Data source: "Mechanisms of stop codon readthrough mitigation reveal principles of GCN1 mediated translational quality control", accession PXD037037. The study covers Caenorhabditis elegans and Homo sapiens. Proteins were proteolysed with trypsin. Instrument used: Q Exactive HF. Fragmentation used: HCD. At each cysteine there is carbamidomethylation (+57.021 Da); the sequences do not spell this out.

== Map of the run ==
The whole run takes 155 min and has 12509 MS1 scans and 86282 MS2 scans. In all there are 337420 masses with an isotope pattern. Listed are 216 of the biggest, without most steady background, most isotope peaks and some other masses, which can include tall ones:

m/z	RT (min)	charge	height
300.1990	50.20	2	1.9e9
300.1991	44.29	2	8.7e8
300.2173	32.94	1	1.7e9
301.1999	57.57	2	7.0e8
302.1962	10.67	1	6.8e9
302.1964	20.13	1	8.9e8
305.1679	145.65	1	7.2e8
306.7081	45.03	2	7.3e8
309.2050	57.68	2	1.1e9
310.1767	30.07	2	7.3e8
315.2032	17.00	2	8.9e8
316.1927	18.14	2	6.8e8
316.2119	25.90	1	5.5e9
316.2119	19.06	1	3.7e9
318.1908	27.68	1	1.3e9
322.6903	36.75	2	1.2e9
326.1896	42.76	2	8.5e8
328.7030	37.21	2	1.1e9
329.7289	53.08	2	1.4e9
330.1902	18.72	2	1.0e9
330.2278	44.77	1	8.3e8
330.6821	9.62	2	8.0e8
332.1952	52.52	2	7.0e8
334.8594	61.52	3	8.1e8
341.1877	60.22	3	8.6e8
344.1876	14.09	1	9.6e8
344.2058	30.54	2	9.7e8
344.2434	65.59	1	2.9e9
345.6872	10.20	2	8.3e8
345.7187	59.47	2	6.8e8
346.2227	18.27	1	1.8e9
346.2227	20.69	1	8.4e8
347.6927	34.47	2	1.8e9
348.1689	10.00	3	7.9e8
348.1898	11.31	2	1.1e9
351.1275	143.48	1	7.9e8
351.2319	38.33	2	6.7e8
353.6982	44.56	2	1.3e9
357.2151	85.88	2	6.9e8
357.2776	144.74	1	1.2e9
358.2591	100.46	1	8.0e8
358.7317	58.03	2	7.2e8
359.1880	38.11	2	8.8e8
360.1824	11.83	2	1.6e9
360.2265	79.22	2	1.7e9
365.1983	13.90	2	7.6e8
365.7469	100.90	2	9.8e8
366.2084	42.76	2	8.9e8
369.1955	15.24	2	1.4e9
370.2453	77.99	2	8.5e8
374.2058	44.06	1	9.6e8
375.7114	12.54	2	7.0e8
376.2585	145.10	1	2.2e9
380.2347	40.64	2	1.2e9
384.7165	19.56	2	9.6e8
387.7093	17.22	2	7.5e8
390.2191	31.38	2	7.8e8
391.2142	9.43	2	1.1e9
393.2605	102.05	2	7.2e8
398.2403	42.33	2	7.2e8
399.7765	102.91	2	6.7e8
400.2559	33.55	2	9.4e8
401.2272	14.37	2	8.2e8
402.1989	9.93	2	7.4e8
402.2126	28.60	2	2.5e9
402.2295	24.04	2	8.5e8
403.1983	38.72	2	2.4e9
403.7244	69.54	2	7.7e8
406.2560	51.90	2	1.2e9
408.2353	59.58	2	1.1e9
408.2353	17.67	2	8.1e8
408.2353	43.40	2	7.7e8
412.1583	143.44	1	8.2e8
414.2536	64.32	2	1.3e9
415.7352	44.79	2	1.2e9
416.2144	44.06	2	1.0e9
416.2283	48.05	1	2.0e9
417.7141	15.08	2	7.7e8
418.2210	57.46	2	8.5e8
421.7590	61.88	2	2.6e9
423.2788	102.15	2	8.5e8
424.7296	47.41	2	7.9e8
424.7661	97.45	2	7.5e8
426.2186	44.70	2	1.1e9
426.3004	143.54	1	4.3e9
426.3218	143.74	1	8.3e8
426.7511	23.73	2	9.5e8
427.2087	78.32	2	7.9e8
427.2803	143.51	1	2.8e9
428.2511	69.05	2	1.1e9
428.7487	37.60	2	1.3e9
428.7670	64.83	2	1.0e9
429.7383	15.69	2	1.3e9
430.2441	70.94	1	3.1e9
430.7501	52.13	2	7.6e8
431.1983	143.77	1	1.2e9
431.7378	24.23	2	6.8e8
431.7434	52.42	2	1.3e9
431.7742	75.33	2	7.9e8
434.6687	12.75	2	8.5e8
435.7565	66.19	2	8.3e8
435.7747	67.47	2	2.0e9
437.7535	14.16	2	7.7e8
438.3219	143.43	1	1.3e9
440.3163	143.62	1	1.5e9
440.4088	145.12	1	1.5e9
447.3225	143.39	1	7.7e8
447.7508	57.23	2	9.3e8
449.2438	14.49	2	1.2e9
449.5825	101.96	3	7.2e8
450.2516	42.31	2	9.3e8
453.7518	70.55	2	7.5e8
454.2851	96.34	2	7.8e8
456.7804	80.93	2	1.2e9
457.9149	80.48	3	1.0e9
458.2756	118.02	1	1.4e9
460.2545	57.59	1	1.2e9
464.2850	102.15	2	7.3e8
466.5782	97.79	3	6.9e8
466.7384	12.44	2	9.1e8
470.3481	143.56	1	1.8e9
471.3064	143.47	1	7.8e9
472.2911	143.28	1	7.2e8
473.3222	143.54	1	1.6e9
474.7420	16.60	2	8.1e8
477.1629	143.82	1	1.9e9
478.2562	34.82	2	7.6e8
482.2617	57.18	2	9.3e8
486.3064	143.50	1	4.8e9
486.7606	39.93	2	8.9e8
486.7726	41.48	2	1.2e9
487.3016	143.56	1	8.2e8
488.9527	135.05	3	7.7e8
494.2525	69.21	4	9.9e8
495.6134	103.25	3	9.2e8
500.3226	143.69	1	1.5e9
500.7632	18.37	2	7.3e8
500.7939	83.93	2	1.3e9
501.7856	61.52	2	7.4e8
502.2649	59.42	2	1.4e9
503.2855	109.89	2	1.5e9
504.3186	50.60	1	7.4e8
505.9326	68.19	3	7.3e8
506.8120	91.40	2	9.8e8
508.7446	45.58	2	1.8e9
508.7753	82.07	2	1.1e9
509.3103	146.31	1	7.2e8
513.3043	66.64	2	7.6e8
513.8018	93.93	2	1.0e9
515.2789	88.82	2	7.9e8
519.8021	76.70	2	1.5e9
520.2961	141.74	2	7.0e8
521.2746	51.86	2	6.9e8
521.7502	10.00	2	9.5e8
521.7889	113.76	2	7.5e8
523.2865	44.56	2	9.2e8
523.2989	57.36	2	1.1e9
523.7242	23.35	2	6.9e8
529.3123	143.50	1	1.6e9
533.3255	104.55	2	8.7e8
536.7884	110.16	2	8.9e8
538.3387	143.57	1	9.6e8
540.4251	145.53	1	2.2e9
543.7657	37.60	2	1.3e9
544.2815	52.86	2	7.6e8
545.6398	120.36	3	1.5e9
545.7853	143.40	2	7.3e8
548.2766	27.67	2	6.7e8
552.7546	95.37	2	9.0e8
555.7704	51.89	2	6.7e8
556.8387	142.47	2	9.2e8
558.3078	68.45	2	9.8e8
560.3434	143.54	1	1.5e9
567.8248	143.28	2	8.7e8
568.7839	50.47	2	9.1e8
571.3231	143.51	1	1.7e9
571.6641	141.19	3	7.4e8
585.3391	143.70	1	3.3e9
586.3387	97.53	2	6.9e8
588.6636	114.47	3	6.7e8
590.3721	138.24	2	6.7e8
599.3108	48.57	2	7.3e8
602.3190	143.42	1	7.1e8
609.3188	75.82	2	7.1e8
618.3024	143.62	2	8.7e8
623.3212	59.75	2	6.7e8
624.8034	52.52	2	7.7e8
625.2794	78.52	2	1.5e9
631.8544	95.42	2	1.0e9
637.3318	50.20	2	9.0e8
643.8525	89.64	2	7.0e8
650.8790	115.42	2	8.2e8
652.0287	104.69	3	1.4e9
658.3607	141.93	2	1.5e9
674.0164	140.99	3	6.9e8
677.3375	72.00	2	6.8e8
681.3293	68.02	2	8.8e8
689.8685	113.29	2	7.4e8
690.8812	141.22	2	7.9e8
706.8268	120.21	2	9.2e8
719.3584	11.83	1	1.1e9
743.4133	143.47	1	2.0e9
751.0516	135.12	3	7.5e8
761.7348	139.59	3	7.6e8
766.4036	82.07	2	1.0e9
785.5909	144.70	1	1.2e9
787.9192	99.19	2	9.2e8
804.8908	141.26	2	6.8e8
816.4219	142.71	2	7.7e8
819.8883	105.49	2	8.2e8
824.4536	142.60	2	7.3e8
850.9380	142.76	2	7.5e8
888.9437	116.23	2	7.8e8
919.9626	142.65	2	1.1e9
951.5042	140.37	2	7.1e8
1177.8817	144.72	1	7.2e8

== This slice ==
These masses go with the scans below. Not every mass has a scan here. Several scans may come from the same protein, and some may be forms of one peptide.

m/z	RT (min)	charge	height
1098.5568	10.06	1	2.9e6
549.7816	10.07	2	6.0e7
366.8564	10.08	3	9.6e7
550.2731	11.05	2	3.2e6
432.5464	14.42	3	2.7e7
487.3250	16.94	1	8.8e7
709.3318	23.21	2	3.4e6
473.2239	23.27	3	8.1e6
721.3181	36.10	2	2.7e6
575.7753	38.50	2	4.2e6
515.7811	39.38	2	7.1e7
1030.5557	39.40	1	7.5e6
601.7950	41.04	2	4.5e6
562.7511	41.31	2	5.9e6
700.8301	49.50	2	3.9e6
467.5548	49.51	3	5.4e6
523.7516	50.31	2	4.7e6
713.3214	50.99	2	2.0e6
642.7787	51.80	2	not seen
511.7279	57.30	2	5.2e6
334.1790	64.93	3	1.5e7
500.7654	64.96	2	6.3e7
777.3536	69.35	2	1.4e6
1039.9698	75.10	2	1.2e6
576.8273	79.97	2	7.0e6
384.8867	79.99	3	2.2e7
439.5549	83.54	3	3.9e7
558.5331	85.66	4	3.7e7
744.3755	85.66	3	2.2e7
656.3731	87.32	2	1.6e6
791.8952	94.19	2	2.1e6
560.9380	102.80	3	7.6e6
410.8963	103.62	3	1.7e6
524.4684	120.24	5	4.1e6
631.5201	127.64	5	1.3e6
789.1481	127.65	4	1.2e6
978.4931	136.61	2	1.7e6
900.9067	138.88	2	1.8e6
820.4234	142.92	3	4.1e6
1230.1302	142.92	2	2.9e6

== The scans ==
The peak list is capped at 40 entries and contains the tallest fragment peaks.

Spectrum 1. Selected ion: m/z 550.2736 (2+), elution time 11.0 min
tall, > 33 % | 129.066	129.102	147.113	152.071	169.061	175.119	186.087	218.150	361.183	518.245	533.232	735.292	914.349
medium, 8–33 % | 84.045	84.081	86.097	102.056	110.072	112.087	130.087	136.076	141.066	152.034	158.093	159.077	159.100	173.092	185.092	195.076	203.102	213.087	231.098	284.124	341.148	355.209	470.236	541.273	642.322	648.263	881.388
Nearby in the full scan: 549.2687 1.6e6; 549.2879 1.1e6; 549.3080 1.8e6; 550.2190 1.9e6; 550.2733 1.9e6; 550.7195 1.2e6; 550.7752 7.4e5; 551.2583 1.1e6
Top candidate: ETAGVTAN[Deamidated]HAK
P(correct): 99%
Protein: Barrier-to-autointegration factor 1 (baf-1, Q03565)
Ion assignments:
| m/z | ion |
|---|---|
| 129.102 | y1-H2O |
| 147.113 | y1 |
| 218.150 | y2 |
| 84.081 | immonium K-NH3 |
| 355.209 | y3 |
| 213.087 | b2-H2O |
| 642.322 | y6 |
| 130.087 | y1-NH3 |
| 102.056 | a1 |
| 110.072 | immonium H |
| 84.045 | immonium E-H2O |
| 284.124 | b3-H2O |
| 203.102 | a2 |
| 470.236 | y4 |
| 341.148 | b4-H2O |
| 541.273 | y5 |
| 231.098 | b2 |

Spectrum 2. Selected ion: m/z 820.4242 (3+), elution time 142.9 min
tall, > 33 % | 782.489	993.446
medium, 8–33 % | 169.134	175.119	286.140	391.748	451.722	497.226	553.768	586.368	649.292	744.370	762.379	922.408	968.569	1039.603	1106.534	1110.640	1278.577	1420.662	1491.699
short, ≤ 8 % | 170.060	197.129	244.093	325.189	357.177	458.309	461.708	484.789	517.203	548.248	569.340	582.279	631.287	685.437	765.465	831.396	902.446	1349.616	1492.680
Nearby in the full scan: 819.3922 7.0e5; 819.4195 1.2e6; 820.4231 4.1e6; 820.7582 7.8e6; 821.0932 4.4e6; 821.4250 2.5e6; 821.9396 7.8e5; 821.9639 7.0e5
Top candidate: [Gln->pyro-Glu]-QIEGHTICALGDAAAWPVQGLIR
P(correct): 99%
Protein: NADH dehydrogenase [ubiquinone] flavoprotein 1, mitochondrial (nuo-1, Q17880)
Ion assignments:
| m/z | ion |
|---|---|
| 782.489 | y7 |
| 993.446 | b9 |
| 968.569 | y8 |
| 1039.603 | y9 |
| 1278.577 | b12 |
| 922.408 | b8 |
| 391.748 | y7^2 |
| 1106.534 | b10 |
| 762.379 | b7 |
| 586.368 | y5 |
| 497.226 | b9^2 |
| 744.370 | b7-H2O |
| 649.292 | b6 |
| 1491.699 | b15 |
| 553.768 | b10^2 |
| 1110.640 | y10 |
| 175.119 | y1 |
| 1420.662 | b14 |
| 286.140 | int. LGD |
| 197.129 | a2 |
| 685.437 | y6 |
| 1349.616 | b13 |
| 357.177 | int. ALGD |
| 458.309 | y4 |
| 461.708 | b8^2 |
| 631.287 | b6-H2O |
| 548.248 | b5 |
| 244.093 | int. GDA |
| 484.789 | y8^2 |
| 765.465 | y7-NH3 |
| 325.189 | int. PVQ |
| 569.340 | y5-NH3 |
| 582.279 | b11^2 |

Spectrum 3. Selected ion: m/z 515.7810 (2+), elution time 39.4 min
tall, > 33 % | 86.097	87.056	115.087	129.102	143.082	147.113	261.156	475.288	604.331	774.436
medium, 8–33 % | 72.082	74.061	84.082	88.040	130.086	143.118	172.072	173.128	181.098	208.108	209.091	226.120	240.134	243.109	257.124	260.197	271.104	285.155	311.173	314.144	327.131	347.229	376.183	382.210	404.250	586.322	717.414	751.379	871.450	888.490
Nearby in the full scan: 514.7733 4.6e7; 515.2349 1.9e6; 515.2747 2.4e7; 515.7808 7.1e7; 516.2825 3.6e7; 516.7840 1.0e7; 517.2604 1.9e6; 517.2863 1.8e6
Top candidate: AANGIEAGSIK
P(correct): 99%
Protein: Calponin-homology (CH) domain-containing protein (cpn-3, O01542)
Ion assignments:
| m/z | ion |
|---|---|
| 604.331 | y6 |
| 115.087 | a2 |
| 143.082 | b2 |
| 87.056 | immonium N |
| 129.102 | y1-H2O |
| 475.288 | y5 |
| 86.097 | immonium L/I |
| 774.436 | y8 |
| 147.113 | y1 |
| 404.250 | y4 |
| 586.322 | y6-H2O |
| 172.072 | int. NG |
| 84.082 | immonium K-NH3 |
| 130.086 | y1-NH3 |
| 314.144 | b4 |
| 717.414 | y7 |
| 260.197 | y2 |
| 285.155 | int. NGI |
| 347.229 | y3 |
| 871.450 | y9-NH3 |
| 243.109 | int. ANG |
| 257.124 | b3 |

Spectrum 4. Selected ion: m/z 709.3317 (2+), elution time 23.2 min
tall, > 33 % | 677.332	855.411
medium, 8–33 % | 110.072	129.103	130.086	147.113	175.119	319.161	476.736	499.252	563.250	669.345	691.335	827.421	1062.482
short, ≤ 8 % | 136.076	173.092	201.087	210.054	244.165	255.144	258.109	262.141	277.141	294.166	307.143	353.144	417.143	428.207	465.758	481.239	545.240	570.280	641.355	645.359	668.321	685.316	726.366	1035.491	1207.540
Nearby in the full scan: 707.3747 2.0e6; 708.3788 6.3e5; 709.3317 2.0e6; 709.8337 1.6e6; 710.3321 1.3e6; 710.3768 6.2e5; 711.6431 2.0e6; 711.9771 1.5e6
Top candidate: HREFVGEPM[Oxidation]GDK
P(correct): 99%
Protein: Barrier-to-autointegration factor 1 (baf-1, Q03565)
Ion assignments:
| m/z | ion |
|---|---|
| 677.332 | precursor-CH4SO^2 |
| 855.411 | b7 |
| 499.252 | y5-CH4SO |
| 129.103 | y1-H2O |
| 147.113 | y1 |
| 563.250 | y5 |
| 319.161 | y3 |
| 110.072 | immonium H |
| 827.421 | a7 |
| 130.086 | y1-NH3 |
| 669.345 | b5 |
| 476.736 | b8^2 |
| 417.143 | int. PM[Oxidation]GD |
| 262.141 | y2 |
| 641.355 | a5 |
| 570.280 | b4 |
| 428.207 | b7^2 |
| 277.141 | b2-NH3 |
| 726.366 | b6 |
| 294.166 | b2 |
| 545.240 | y5-H2O |
| 685.316 | y7-CH4SO |

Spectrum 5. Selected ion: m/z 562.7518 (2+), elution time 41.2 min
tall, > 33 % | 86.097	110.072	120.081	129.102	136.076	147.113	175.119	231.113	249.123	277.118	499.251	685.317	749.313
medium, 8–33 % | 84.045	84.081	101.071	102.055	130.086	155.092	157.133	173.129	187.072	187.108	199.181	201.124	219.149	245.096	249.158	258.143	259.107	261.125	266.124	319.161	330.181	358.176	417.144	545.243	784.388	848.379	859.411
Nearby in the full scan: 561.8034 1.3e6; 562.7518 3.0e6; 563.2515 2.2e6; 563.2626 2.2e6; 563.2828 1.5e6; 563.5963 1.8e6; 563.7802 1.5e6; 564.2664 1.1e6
Compared with scan 4, the neutral mass is about 293.16 Da lighter. Shared peaks include scan 4's y1 and y3. Shifted by that mass: that scan's b4 to 277.118 (b2 here).
Top candidate: EFVGEPM[Oxidation]GDK
P(correct): 90%
Protein: Barrier-to-autointegration factor 1 (baf-1, Q03565)
Ion assignments:
| m/z | ion |
|---|---|
| 249.123 | a2 |
| 499.251 | y5-CH4SO |
| 120.081 | immonium F |
| 749.313 | y7 |
| 129.102 | y1-H2O |
| 147.113 | y1 |
| 277.118 | b2 |
| 685.317 | y7-CH4SO |
| 102.055 | a1 |
| 84.081 | immonium K-NH3 |
| 130.086 | y1-NH3 |
| 784.388 | y8-CH4SO |
| 259.107 | b2-H2O |
| 848.379 | y8 |
| 358.176 | b3-H2O |
| 545.243 | y5-H2O |
| 319.161 | y3 |
| 84.045 | immonium E-H2O |
| 417.144 | int. PM[Oxidation]GD |

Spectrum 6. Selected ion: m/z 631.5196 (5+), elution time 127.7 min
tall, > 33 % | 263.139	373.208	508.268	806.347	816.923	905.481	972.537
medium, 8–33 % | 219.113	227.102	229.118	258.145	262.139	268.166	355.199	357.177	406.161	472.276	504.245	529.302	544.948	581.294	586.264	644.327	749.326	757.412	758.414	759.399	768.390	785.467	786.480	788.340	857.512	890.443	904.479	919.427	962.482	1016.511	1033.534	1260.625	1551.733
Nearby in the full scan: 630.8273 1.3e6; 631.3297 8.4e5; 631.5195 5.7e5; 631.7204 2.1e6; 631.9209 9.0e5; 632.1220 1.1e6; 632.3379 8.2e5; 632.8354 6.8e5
Top candidate: AHTFEYGITPLGSFPEDNDRVVVHVPEK
P(correct): 90%
Protein: DM13 domain-containing protein (XG314, G5EBU2)
Ion assignments:
| m/z | ion |
|---|---|
| 373.208 | y3 |
| 806.347 | b7 |
| 816.923 | y14^2 |
| 229.118 | b4^2 |
| 644.327 | b12^2 |
| 544.948 | y14^3 |
| 962.482 | y17^2 |
| 919.427 | b8 |
| 227.102 | int. PE |
| 355.199 | y3-H2O |
| 472.276 | y4 |
| 586.264 | b5 |
| 268.166 | int. PLG |
| 768.390 | y13^2 |
| 258.145 | y2-H2O |
| 788.340 | b7-H2O |
| 890.443 | y15^2 |
| 759.399 | y13-H2O^2 |
| 749.326 | b6 |
Further peaks fit a co-eluting peptide: DLQFIDGPLDK (2+), giving y2 262.139, b3 357.177, b4 504.245, y5 529.302, y7 757.412, y8 904.479

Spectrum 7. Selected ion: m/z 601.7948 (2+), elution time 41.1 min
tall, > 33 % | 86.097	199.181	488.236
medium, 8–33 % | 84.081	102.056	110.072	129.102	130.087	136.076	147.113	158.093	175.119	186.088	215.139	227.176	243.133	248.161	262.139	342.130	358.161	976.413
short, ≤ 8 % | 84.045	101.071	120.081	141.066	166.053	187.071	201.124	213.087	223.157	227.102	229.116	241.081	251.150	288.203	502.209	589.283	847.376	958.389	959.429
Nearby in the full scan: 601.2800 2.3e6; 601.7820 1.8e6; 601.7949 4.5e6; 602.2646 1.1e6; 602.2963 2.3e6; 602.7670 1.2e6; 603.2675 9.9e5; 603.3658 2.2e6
Top candidate: LIEEETPEDK
P(correct): 99%
Protein: Solute carrier organic anion transporter family member (CELE_Y32F6B.1, O62421)
Ion assignments:
| m/z | ion |
|---|---|
| 86.097 | immonium L/I |
| 199.181 | a2 |
| 488.236 | y4 |
| 215.139 | int. IE-CO |
| 129.102 | y1-H2O |
| 147.113 | y1 |
| 976.413 | y8 |
| 227.176 | b2 |
| 243.133 | int. IE |
| 262.139 | y2 |
| 84.081 | immonium K-NH3 |
| 102.056 | immonium E |
| 342.130 | int. PED |
| 130.087 | y1-NH3 |
| 589.283 | y5 |
| 227.102 | int. PE |
| 847.376 | y7 |
| 84.045 | immonium E-H2O |

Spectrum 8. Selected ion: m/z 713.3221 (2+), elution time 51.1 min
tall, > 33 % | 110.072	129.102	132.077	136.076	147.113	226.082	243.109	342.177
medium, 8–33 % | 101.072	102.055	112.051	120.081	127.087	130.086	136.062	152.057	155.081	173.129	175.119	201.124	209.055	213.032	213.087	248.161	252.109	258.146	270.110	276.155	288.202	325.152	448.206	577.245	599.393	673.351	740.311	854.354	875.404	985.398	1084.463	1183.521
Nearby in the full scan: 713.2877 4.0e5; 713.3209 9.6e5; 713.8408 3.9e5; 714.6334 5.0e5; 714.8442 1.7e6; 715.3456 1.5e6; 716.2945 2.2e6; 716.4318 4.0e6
Top candidate: NQVVMNYEGDEK
P(correct): 99%
Protein: Solute carrier organic anion transporter family member (CELE_Y32F6B.1, O62421)
Ion assignments:
| m/z | ion |
|---|---|
| 243.109 | b2 |
| 136.076 | immonium Y |
| 129.102 | y1-H2O |
| 147.113 | y1 |
| 342.177 | b3 |
| 226.082 | b2-NH3 |
| 985.398 | y8 |
| 1084.463 | y9 |
| 130.086 | y1-NH3 |
| 448.206 | y4 |
| 276.155 | y2 |
| 854.354 | y7 |
| 325.152 | b3-NH3 |
| 258.146 | y2-H2O |
| 1183.521 | y10 |
| 101.072 | immonium Q |
| 102.055 | immonium E |
| 740.311 | y6 |
| 577.245 | y5 |

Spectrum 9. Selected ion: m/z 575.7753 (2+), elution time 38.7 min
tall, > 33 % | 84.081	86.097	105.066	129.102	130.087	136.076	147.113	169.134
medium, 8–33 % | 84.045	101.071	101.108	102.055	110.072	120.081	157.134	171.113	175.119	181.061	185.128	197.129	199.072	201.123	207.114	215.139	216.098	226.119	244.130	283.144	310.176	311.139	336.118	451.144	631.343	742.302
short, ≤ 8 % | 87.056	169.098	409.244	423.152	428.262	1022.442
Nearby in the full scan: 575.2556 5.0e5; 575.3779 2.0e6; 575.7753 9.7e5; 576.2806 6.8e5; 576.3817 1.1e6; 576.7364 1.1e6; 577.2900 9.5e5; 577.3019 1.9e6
Top candidate: KDDGYYVYK
P(correct): 99%
Protein: Glucosidase II subunit alpha (aagr-3, Q9U3F8)
Ion assignments:
| m/z | ion |
|---|---|
| 84.081 | immonium K-NH3 |
| 136.076 | immonium Y |
| 129.102 | y1-H2O |
| 147.113 | y1 |
| 130.087 | y1-NH3 |
| 310.176 | y2 |
| 742.302 | b6 |
| 336.118 | int. DGY |
| 451.144 | int. DDGY |
| 101.108 | a1 |
| 226.119 | b2-H2O |
| 244.130 | b2 |
| 1022.442 | y8 |
| 409.244 | y3 |

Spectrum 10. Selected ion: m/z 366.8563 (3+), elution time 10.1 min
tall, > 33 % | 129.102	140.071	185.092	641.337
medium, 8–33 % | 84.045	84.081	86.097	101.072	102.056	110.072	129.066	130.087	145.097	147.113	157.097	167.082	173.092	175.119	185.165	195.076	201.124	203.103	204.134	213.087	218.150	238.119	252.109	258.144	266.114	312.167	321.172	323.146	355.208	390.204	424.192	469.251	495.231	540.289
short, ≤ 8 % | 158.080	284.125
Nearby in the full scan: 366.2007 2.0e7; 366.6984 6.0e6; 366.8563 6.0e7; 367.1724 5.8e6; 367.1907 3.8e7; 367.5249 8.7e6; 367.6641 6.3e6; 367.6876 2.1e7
Against scan 1, the neutral mass is about 0.99 Da lighter. The peaks in common include scan 1's y1, y2 and y3. Shifted by that mass: scan 1's y4 to 469.251, y5 to 540.289, y6 to 641.337.
Top candidate: ETAGVTANHAK
P(correct): 99%
Protein: Barrier-to-autointegration factor 1 (baf-1, Q03565)
Ion assignments:
| m/z | ion |
|---|---|
| 129.102 | y1-H2O |
| 641.337 | y6 |
| 201.124 | y2-NH3 |
| 321.172 | y6^2 |
| 84.045 | immonium E-H2O |
| 147.113 | y1 |
| 540.289 | y5 |
| 110.072 | immonium H |
| 84.081 | immonium K-NH3 |
| 102.056 | a1 |
| 469.251 | y4 |
| 355.208 | y3 |
| 323.146 | int. ANH |
| 130.087 | y1-NH3 |
| 213.087 | b2-H2O |
| 218.150 | y2 |
| 424.192 | int. TANH |
| 312.167 | y6-H2O^2 |
| 258.144 | int. GVT |
| 203.103 | a2 |
| 284.125 | b3-H2O |

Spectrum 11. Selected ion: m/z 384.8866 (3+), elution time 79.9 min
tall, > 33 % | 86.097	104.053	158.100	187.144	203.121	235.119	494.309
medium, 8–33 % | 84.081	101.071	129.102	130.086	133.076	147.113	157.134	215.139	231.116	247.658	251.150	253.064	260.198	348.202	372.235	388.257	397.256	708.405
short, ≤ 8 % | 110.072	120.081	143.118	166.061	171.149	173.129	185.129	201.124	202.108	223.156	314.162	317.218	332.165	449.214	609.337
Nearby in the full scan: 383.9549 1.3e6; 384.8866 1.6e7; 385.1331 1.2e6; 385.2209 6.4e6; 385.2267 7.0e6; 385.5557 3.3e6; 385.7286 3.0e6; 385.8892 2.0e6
Top candidate: MVTIVDPHIK
P(correct): 99%
Protein: Glucosidase II subunit alpha (aagr-3, Q9U3F8)
Ion assignments:
| m/z | ion |
|---|---|
| 187.144 | int. TI-CO |
| 86.097 | immonium L/I |
| 203.121 | a2 |
| 494.309 | y4 |
| 104.053 | immonium M |
| 235.119 | int. PH |
| 247.658 | y4^2 |
| 215.139 | int. TI |
| 129.102 | y1-H2O |
| 147.113 | y1 |
| 397.256 | y3 |
| 260.198 | y2 |
| 708.405 | y6 |
| 84.081 | immonium K-NH3 |
| 130.086 | y1-NH3 |
| 231.116 | b2 |
| 348.202 | int. PHI |
| 251.150 | int. HI |
| 223.156 | int. HI-CO |
| 332.165 | b3 |
| 201.124 | int. VT |
| 110.072 | immonium H |
| 449.214 | int. VDPH |
| 609.337 | y5 |
| 173.129 | int. VT-CO |

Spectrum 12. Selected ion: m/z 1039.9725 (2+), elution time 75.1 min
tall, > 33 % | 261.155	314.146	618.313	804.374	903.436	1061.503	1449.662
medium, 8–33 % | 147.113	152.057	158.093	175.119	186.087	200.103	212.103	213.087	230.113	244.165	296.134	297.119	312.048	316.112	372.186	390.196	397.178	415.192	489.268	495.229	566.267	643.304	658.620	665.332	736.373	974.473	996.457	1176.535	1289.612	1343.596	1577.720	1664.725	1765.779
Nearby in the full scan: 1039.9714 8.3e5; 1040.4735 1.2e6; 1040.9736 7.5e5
Top candidate: NAQTSQCLDSAVGEEVENK
P(correct): 99%
Protein: Isoform c of Polypeptide N-acetylgalactosaminyltransferase 5 (gly-5, Q95ZJ1-3)
Ion assignments:
| m/z | ion |
|---|---|
| 804.374 | y7 |
| 314.146 | b3 |
| 261.155 | y2 |
| 903.436 | y8 |
| 618.313 | y5 |
| 1449.662 | y13 |
| 1061.503 | y10 |
| 489.268 | y4 |
| 1176.535 | y11 |
| 372.186 | y3-H2O |
| 390.196 | y3 |
| 415.192 | b4 |
| 186.087 | b2 |
| 1664.725 | y15 |
| 147.113 | y1 |
| 1289.612 | y12 |
| 1765.779 | y16 |
| 158.093 | a2 |
| 297.119 | b3-NH3 |
| 230.113 | int. QT |
| 974.473 | y9 |
| 200.103 | int. AQ |
| 316.112 | int. GEE |
| 397.178 | b4-H2O |
| 296.134 | b3-H2O |
| 212.103 | int. QT-H2O |
| 1577.720 | y14 |

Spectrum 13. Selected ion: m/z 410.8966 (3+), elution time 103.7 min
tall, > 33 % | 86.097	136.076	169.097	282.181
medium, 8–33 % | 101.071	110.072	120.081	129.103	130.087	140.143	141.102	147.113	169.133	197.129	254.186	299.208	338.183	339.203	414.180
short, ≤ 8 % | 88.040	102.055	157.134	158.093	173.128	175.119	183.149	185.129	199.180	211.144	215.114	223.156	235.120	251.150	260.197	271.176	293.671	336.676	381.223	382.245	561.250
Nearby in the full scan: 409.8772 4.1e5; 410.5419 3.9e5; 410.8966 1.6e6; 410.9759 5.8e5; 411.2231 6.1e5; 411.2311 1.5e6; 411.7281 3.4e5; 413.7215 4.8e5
Top candidate: SLHIYDELIK
P(correct): 45%
Protein: UBR-type domain-containing protein (ubr-4, A0A0S4XR36), if the peptide is right
Ion assignments:
| m/z | ion |
|---|---|
| 86.097 | immonium L/I |
| 136.076 | immonium Y |
| 147.113 | y1 |
| 110.072 | immonium H |
| 130.087 | y1-NH3 |
| 129.103 | y1-H2O |
| 338.183 | b3 |
| 260.197 | y2 |
| 173.128 | a2 |
| 102.055 | immonium E |
| 88.040 | immonium D |

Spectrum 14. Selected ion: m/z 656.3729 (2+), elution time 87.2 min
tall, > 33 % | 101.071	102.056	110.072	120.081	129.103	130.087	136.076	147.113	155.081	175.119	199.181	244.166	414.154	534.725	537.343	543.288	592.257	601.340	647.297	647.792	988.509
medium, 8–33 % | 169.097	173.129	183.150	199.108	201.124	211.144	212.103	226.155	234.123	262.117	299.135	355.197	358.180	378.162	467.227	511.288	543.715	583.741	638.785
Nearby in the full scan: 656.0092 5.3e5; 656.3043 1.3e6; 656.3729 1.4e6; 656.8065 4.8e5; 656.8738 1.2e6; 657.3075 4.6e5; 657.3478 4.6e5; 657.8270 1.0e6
Top candidate: IIPGGSSVPLM[Oxidation]PK
P(correct): 50%
Close rivals: IIPGGSSVP[Oxidation]LMPK (prob. 40%)
Same sequence; the site is what is uncertain.
Protein: NADH dehydrogenase [ubiquinone] flavoprotein 1, mitochondrial (nuo-1, Q17880)
Ion assignments, assuming the first:
| m/z | ion |
|---|---|
| 244.166 | y2 |
| 601.340 | y5 |
| 147.113 | y1 |
| 543.288 | y11^2 |
| 129.103 | y1-H2O |
| 199.181 | a2 |
| 130.087 | y1-NH3 |
| 988.509 | y10 |
| 537.343 | y5-CH4SO |
| 212.103 | int. PGG |
| 358.180 | int. PLM[Oxidation] |
| 511.288 | y11-CH4SO^2 |
| 299.135 | int. PGGS |
| 226.155 | y2-H2O |

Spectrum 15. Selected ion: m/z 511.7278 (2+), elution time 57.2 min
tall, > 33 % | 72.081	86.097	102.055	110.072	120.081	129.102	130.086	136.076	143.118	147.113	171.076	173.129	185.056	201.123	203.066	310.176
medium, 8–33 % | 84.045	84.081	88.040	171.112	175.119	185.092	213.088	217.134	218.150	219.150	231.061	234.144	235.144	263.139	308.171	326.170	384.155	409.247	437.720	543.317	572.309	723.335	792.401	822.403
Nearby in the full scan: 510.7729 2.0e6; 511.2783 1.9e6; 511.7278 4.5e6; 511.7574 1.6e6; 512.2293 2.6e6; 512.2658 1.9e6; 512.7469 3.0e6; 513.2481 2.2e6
Compared with scan 9, the neutral mass is about 128.10 Da lighter. Shared peaks include that scan's y1, y2 and y3.
Top candidate: DDGYYVYK
P(correct): 99%
Protein: Glucosidase II subunit alpha (aagr-3, Q9U3F8)
Ion assignments:
| m/z | ion |
|---|---|
| 136.076 | immonium Y |
| 147.113 | y1 |
| 129.102 | y1-H2O |
| 310.176 | y2 |
| 72.081 | immonium V |
| 203.066 | a2 |
| 130.086 | y1-NH3 |
| 84.081 | immonium K-NH3 |
| 88.040 | a1 |
| 384.155 | int. GYY |
| 231.061 | b2 |
| 572.309 | y4 |
| 409.247 | y3 |
| 792.401 | y6 |

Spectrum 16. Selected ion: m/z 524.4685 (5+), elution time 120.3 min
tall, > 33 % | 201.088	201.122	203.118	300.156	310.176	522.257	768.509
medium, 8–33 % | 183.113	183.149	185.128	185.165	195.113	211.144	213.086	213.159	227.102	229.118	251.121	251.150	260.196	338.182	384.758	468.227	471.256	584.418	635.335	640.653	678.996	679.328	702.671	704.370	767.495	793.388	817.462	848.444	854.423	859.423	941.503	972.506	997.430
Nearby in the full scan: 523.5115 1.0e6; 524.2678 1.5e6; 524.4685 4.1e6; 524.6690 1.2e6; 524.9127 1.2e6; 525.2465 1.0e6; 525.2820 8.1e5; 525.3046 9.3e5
Top candidate: VAEVLAN[Deamidated]GGHDVTMIHLSHLPDYK selected as M+1
P(correct): 90%
Protein: UDP-glucuronosyltransferase (ugt-62, Q21603)
Ion assignments:
| m/z | ion |
|---|---|
| 310.176 | y2 |
| 522.257 | y4 |
| 300.156 | b3 |
| 679.328 | y18^3 iso1 |
| 702.671 | y19^3 |
| 859.423 | y7 |
| 972.506 | y8 |
| 338.182 | int. HLS |
| 640.653 | y17^3 |
| 635.335 | y5 |
| 678.996 | y18^3 |

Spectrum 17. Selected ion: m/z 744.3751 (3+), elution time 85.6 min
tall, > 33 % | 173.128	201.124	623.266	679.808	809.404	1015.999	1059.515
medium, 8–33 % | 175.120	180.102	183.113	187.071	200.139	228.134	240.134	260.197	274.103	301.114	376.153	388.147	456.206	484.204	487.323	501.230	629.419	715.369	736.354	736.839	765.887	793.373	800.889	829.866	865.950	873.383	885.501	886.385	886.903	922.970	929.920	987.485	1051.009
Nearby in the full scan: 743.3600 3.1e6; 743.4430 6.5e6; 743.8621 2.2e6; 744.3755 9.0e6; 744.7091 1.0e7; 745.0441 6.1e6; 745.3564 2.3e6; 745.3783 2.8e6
Top candidate: LSGENISTSGERDNFHNLLK
P(correct): 99%
Protein: Calponin-homology (CH) domain-containing protein (cpn-3, O01542)
Ion assignments:
| m/z | ion |
|---|---|
| 809.404 | y14^2 |
| 1059.515 | y19^2 |
| 173.128 | a2 |
| 1015.999 | y18^2 |
| 201.124 | b2 |
| 922.970 | y16^2 |
| 240.134 | b3-H2O |
| 484.204 | b5-NH3 |
| 183.113 | b2-H2O |
| 487.323 | y4 |
| 865.950 | y15^2 |
| 301.114 | int. GEN |
| 274.103 | int. SGE |
| 388.147 | int. SGEN |
| 200.139 | int. NI-CO |
| 187.071 | int. GE |
| 929.920 | b17^2 |
| 228.134 | int. NI |
| 765.887 | y13^2 |
| 987.485 | y17^2 |
| 260.197 | y2 |
| 800.889 | y14-NH3^2 |
| 1051.009 | y19-NH3^2 |
| 501.230 | b5 |
| 885.501 | y7 |
| 715.369 | y12^2 |

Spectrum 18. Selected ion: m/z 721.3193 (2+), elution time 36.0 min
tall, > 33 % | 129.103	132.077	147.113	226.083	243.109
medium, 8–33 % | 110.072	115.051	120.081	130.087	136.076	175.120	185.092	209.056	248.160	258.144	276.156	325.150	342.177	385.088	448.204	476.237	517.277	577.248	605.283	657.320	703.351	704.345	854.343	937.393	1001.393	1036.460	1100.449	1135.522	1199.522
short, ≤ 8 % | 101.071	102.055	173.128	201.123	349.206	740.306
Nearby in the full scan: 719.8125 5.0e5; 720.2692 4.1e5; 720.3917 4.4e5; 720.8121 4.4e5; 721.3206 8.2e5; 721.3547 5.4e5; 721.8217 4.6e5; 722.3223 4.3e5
Against scan 8, this peptide measures about 15.99 Da heavier. Recurring here: scan 8's b2, b3, y1, y2, y4, y5, y6 and y7. Shifted by that mass: that scan's y8 to 1001.393, y9 to 1100.449, y10 to 1199.522.
Top candidate: NQVVM[Oxidation]NYEGDEK
P(correct): 99%
Protein: Solute carrier organic anion transporter family member (CELE_Y32F6B.1, O62421)
Ion assignments:
| m/z | ion |
|---|---|
| 243.109 | b2 |
| 226.083 | b2-NH3 |
| 147.113 | y1 |
| 129.103 | y1-H2O |
| 342.177 | b3 |
| 258.144 | y2-H2O |
| 276.156 | y2 |
| 130.087 | y1-NH3 |
| 1036.460 | y9-CH4SO |
| 448.204 | y4 |
| 1135.522 | y10-CH4SO |
| 1100.449 | y9 |
| 937.393 | y8-CH4SO |
| 854.343 | y7 |
| 136.076 | immonium Y |
| 1001.393 | y8 |
| 1199.522 | y10 |
| 325.150 | b3-NH3 |
| 577.248 | y5 |
| 102.055 | immonium E |
| 101.071 | immonium Q |
| 740.306 | y6 |

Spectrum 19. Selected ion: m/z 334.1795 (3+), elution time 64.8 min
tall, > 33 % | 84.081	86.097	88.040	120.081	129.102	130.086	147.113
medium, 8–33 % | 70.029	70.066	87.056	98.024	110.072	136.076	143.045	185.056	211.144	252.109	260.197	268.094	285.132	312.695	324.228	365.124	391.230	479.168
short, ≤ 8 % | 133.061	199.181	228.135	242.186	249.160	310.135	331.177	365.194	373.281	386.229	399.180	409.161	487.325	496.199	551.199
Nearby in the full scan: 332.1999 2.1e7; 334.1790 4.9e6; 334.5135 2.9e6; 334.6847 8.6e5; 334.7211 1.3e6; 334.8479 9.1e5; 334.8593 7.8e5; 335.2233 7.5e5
Top candidate: DNFHNLLK
P(correct): 99%
Protein: Calponin-homology (CH) domain-containing protein (cpn-3, O01542)
Ion assignments:
| m/z | ion |
|---|---|
| 86.097 | immonium L/I |
| 147.113 | y1 |
| 129.102 | y1-H2O |
| 88.040 | a1 |
| 130.086 | y1-NH3 |
| 84.081 | immonium K-NH3 |
| 120.081 | immonium F |
| 110.072 | immonium H |
| 260.197 | y2 |
| 312.695 | y5^2 |
| 285.132 | int. FH |
| 252.109 | int. HN |
| 87.056 | immonium N |
| 228.135 | int. NL |
| 487.325 | y4 |
| 399.180 | int. NFH |
| 365.194 | int. HNL |
| 386.229 | y6^2 |
| 373.281 | y3 |
| 496.199 | b4-H2O |
| 242.186 | y2-H2O |

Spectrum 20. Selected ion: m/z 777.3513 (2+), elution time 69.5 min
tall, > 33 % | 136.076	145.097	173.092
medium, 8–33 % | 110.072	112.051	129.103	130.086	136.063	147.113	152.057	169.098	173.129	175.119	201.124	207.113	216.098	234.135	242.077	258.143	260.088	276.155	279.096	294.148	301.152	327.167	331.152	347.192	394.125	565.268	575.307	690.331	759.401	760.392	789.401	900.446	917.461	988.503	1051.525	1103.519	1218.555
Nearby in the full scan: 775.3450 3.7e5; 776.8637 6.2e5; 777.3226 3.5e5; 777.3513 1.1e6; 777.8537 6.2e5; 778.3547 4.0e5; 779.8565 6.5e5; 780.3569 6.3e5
Top candidate: TAYDDAQVDDIAEK
P(correct): 99%
Protein: GST C-terminal domain-containing protein (CELE_F55A11.6, G3MU11)
Ion assignments:
| m/z | ion |
|---|---|
| 136.076 | immonium Y |
| 145.097 | a2 |
| 173.092 | b2 |
| 129.103 | y1-H2O |
| 147.113 | y1 |
| 1218.555 | y11 |
| 347.192 | y3 |
| 789.401 | y7 |
| 690.331 | y6 |
| 988.503 | y9 |
| 394.125 | int. YDD |
| 130.086 | y1-NH3 |
| 1103.519 | y10 |
| 258.143 | y2-H2O |
| 276.155 | y2 |
| 917.461 | y8 |
| 279.096 | int. YD |
| 575.307 | y5 |
| 900.446 | y8-NH3 |

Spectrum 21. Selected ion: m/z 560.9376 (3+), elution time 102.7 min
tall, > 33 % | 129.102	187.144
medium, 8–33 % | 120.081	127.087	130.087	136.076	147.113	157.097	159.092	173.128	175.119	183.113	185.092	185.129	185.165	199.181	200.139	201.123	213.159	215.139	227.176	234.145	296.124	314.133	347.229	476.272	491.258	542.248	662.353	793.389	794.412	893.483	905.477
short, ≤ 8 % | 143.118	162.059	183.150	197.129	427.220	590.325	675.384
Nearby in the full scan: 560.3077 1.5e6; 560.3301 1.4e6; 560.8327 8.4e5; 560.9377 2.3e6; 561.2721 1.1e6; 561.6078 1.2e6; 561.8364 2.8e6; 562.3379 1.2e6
Top candidate: AKPSEIDM[Oxidation]MWELSK
P(correct): 90%
Close rivals: AKPSEIDMM[Oxidation]WELSK (prob. 5%)
Same sequence; the site is what is uncertain.
Protein: NADH dehydrogenase [ubiquinone] flavoprotein 1, mitochondrial (nuo-1, Q17880)
Ion assignments, assuming the first:
| m/z | ion |
|---|---|
| 129.102 | y1-H2O |
| 147.113 | y1 |
| 159.092 | immonium W |
| 234.145 | y2 |
| 200.139 | b2 |
| 662.353 | y5 |
| 130.087 | y1-NH3 |
| 347.229 | y3 |
| 793.389 | y6 |
| 314.133 | int. PSE |
| 542.248 | int. PSEID |
| 476.272 | y4 |
| 296.124 | int. PSE-H2O |
| 183.113 | b2-NH3 |
| 427.220 | int. PSEI |

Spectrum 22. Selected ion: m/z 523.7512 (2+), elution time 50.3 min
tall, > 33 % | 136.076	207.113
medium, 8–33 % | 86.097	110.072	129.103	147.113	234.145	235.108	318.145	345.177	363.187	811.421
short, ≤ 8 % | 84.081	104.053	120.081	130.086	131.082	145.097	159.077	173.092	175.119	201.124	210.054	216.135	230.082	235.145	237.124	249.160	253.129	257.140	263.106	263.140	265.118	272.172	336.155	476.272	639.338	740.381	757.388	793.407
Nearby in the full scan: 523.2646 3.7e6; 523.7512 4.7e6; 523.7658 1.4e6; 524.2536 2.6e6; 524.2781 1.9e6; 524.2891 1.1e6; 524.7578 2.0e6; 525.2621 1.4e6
Top candidate: SAMDEIQPR
P(correct): 90%
Protein: UBR-type domain-containing protein (ubr-4, A0A0S4XR36)
Ion assignments:
| m/z | ion |
|---|---|
| 86.097 | immonium L/I |
| 131.082 | a2 |
| 175.119 | y1 |
| 104.053 | immonium M |
| 757.388 | y6 |
| 159.077 | b2 |
| 272.172 | y2 |
Further peaks fit a co-eluting peptide: AYATYIESK (2+), giving y1 147.113, y2 234.145, b2 235.108, y3 363.187, y4 476.272, y5 639.338, y6 740.381, y7 811.421

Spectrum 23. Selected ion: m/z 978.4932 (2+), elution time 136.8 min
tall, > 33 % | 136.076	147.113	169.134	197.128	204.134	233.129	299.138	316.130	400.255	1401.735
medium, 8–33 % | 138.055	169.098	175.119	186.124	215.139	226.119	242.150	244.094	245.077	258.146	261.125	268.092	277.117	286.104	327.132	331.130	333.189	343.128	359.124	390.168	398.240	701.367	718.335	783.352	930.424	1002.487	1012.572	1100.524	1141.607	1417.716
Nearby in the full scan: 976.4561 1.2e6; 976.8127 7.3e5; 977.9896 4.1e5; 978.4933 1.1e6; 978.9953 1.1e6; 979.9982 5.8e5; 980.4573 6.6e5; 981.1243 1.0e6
Top candidate: no confident match

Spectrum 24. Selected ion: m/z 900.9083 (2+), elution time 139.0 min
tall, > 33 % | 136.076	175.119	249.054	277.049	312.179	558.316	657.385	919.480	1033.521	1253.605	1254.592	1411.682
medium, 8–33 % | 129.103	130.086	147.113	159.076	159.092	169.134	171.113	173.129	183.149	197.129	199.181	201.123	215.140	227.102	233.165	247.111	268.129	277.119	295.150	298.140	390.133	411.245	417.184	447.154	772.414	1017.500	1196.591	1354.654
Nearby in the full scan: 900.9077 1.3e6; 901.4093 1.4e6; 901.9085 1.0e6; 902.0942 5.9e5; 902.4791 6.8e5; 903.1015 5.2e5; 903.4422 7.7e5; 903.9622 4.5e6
Top candidate: DCLGTGYNFDVFVHR selected as M+1
P(correct): 90%
Protein: NADH dehydrogenase [ubiquinone] flavoprotein 1, mitochondrial (nuo-1, Q17880)
Ion assignments:
| m/z | ion |
|---|---|
| 175.119 | y1 |
| 1253.605 | y10 |
| 1033.521 | y8 |
| 657.385 | y5 |
| 136.076 | immonium Y |
| 312.179 | y2 |
| 558.316 | y4 |
| 1411.682 | y12 |
| 919.480 | y7 |
| 411.245 | y3 |
| 1196.591 | y9 |
| 772.414 | y6 |
| 1354.654 | y11 |
| 295.150 | y2-NH3 |
| 171.113 | int. LG |
| 159.076 | int. GT |

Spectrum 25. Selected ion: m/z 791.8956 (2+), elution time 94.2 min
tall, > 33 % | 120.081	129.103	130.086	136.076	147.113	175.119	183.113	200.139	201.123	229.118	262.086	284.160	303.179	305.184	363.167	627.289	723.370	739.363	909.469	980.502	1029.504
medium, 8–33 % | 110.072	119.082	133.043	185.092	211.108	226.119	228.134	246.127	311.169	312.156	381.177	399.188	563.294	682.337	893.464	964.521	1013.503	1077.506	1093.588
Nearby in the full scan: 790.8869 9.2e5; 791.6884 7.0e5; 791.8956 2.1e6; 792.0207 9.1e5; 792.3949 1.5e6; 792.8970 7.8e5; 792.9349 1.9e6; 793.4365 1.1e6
Top candidate: EVTCIAGIGP[Oxidation]TYGTK
P(correct): 70%
Protein: Barrier-to-autointegration factor 1 (baf-1, Q03565), if the peptide is right
Ion assignments:
| m/z | ion |
|---|---|
| 201.123 | a2 |
| 980.502 | y10 |
| 739.363 | y7 |
| 147.113 | y1 |
| 909.469 | y9 |
| 229.118 | b2 |
| 262.086 | int. TC |
| 129.103 | y1-H2O |
| 136.076 | immonium Y |
| 305.184 | y3 |
| 284.160 | int. IGP[Oxidation] |
| 130.086 | y1-NH3 |
| 312.156 | b3-H2O |
| 133.043 | immonium C(cam) |
| 211.108 | b2-H2O |
| 228.134 | int. GIG |
| 682.337 | y6 |
| 1093.588 | y11 |

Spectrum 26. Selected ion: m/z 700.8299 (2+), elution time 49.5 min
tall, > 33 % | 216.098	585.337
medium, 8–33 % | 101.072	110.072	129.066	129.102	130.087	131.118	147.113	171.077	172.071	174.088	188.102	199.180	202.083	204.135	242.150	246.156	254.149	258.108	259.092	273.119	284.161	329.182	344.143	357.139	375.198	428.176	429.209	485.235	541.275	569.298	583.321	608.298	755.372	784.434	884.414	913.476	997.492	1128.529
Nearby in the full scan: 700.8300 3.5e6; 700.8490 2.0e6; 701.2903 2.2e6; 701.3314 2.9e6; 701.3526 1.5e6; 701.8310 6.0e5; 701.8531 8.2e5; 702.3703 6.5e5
Top candidate: NSAMLEGEHLDGK
P(correct): 99%
Protein: Glucosidase II subunit alpha (aagr-3, Q9U3F8)
Ion assignments:
| m/z | ion |
|---|---|
| 273.119 | b3 |
| 202.083 | b2 |
| 204.135 | y2 |
| 129.102 | y1-H2O |
| 110.072 | immonium H |
| 147.113 | y1 |
| 997.492 | y9 |
| 755.372 | y7 |
| 884.414 | y8 |
| 174.088 | a2 |
| 1128.529 | y10 |
| 569.298 | y5 |
| 130.087 | y1-NH3 |

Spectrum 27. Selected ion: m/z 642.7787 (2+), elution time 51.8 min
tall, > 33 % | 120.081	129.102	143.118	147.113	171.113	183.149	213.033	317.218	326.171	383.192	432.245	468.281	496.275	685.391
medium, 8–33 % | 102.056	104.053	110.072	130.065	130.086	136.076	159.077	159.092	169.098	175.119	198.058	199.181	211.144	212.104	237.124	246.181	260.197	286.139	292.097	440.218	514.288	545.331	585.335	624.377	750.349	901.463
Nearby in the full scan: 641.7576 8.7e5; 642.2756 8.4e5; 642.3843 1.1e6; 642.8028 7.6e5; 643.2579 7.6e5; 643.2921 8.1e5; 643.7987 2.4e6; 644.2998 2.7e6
Top candidate: M[Oxidation]MNQEWDSVK selected as M+1
P(correct): 15%
Close rivals: MMNQEW[Oxidation]DSVK selected as M+1 (prob. 10%); MM[Oxidation]NQEWDSVK selected as M+1 (prob. 5%)
Same sequence; the site is what is uncertain.
Protein: UBR-type domain-containing protein (ubr-4, A0A0S4XR36), if the peptide is right
Ion assignments, assuming the first:
| m/z | ion |
|---|---|
| 147.113 | y1 |
| 129.102 | y1-H2O |
| 130.086 | y1-NH3 |
| 159.092 | immonium W |
| 246.181 | y2 |
| 104.053 | immonium M |
| 102.056 | immonium E |

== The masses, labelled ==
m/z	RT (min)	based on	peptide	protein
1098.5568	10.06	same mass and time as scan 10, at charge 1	ETAGVTANHAK	baf-1
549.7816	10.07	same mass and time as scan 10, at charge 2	ETAGVTANHAK	baf-1
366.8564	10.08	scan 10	ETAGVTANHAK	baf-1
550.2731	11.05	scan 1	ETAGVTAN[Deamidated]HAK	baf-1
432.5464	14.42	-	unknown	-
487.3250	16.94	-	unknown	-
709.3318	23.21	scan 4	HREFVGEPM[Oxidation]GDK	baf-1
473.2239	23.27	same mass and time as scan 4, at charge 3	HREFVGEPM[Oxidation]GDK	baf-1
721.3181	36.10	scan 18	NQVVM[Oxidation]NYEGDEK	Solute carrier organic anion transporter family member (O62421)
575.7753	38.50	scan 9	KDDGYYVYK	aagr-3
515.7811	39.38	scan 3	AANGIEAGSIK	cpn-3
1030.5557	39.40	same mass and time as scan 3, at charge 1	AANGIEAGSIK	cpn-3
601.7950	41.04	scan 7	LIEEETPEDK	Solute carrier organic anion transporter family member (O62421)
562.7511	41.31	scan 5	EFVGEPM[Oxidation]GDK	baf-1
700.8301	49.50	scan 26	NSAMLEGEHLDGK	aagr-3
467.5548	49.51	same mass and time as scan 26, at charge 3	NSAMLEGEHLDGK	aagr-3
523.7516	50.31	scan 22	SAMDEIQPR	ubr-4
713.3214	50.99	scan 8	NQVVMNYEGDEK	Solute carrier organic anion transporter family member (O62421)
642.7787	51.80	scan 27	M[Oxidation]MNQEWDSVK selected as M+1 (only a guess)	ubr-4, if the peptide is right
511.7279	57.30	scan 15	DDGYYVYK	aagr-3
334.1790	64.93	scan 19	DNFHNLLK	cpn-3
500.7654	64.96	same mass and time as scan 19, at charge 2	DNFHNLLK	cpn-3
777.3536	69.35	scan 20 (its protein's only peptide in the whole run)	TAYDDAQVDDIAEK	GST C-terminal domain-containing protein (G3MU11) (rests on one peptide)
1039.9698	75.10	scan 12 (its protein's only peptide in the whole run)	NAQTSQCLDSAVGEEVENK	gly-5 (rests on one peptide)
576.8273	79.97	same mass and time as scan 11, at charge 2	MVTIVDPHIK	aagr-3
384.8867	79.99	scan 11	MVTIVDPHIK	aagr-3
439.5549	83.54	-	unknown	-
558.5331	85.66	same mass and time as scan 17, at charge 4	LSGENISTSGERDNFHNLLK	cpn-3
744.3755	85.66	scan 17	LSGENISTSGERDNFHNLLK	cpn-3
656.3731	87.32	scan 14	IIPGGSSVPLM[Oxidation]PK (site uncertain)	nuo-1
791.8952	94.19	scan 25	EVTCIAGIGP[Oxidation]TYGTK (uncertain)	baf-1, if the peptide is right
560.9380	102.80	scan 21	AKPSEIDM[Oxidation]MWELSK (site uncertain)	nuo-1
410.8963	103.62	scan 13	SLHIYDELIK (only a guess)	ubr-4, if the peptide is right
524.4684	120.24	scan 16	VAEVLAN[Deamidated]GGHDVTMIHLSHLPDYK selected as M+1	ugt-62
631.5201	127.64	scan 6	AHTFEYGITPLGSFPEDNDRVVVHVPEK	XG314
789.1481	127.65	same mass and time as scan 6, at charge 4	AHTFEYGITPLGSFPEDNDRVVVHVPEK	XG314
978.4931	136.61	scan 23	unknown	-
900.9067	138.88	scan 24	DCLGTGYNFDVFVHR selected as M+1	nuo-1
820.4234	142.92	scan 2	[Gln->pyro-Glu]-QIEGHTICALGDAAAWPVQGLIR	nuo-1
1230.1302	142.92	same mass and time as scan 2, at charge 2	[Gln->pyro-Glu]-QIEGHTICALGDAAAWPVQGLIR	nuo-1

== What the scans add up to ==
- Scans 1, 4, 5 and 10: 3 peptides of Barrier-to-autointegration factor 1 (baf-1, Q03565). These scans cover residues 7-18 and 65-75 of its 89 residues. Scan 25 may belong here too.
- Scans 2, 14, 21 and 24: 4 peptides of NADH dehydrogenase [ubiquinone] flavoprotein 1, mitochondrial (nuo-1, Q17880). These scans cover residues 196-210, 328-340 and 415-451 of its 479 residues.
- Scans 3, 17 and 19: 3 peptides of Calponin-homology (CH) domain-containing protein (cpn-3, O01542). These scans cover residues 37-56 and 64-74 of its 142 residues.
- Scans 7, 8 and 18: 2 peptides of Solute carrier organic anion transporter family member (CELE_Y32F6B.1, O62421). These scans cover residues 144-155 and 710-719 of its 760 residues.
- Scans 9, 11, 15 and 26: 4 peptides of Glucosidase II subunit alpha (aagr-3, Q9U3F8). These scans cover residues 423-441 and 834-846 of its 910 residues.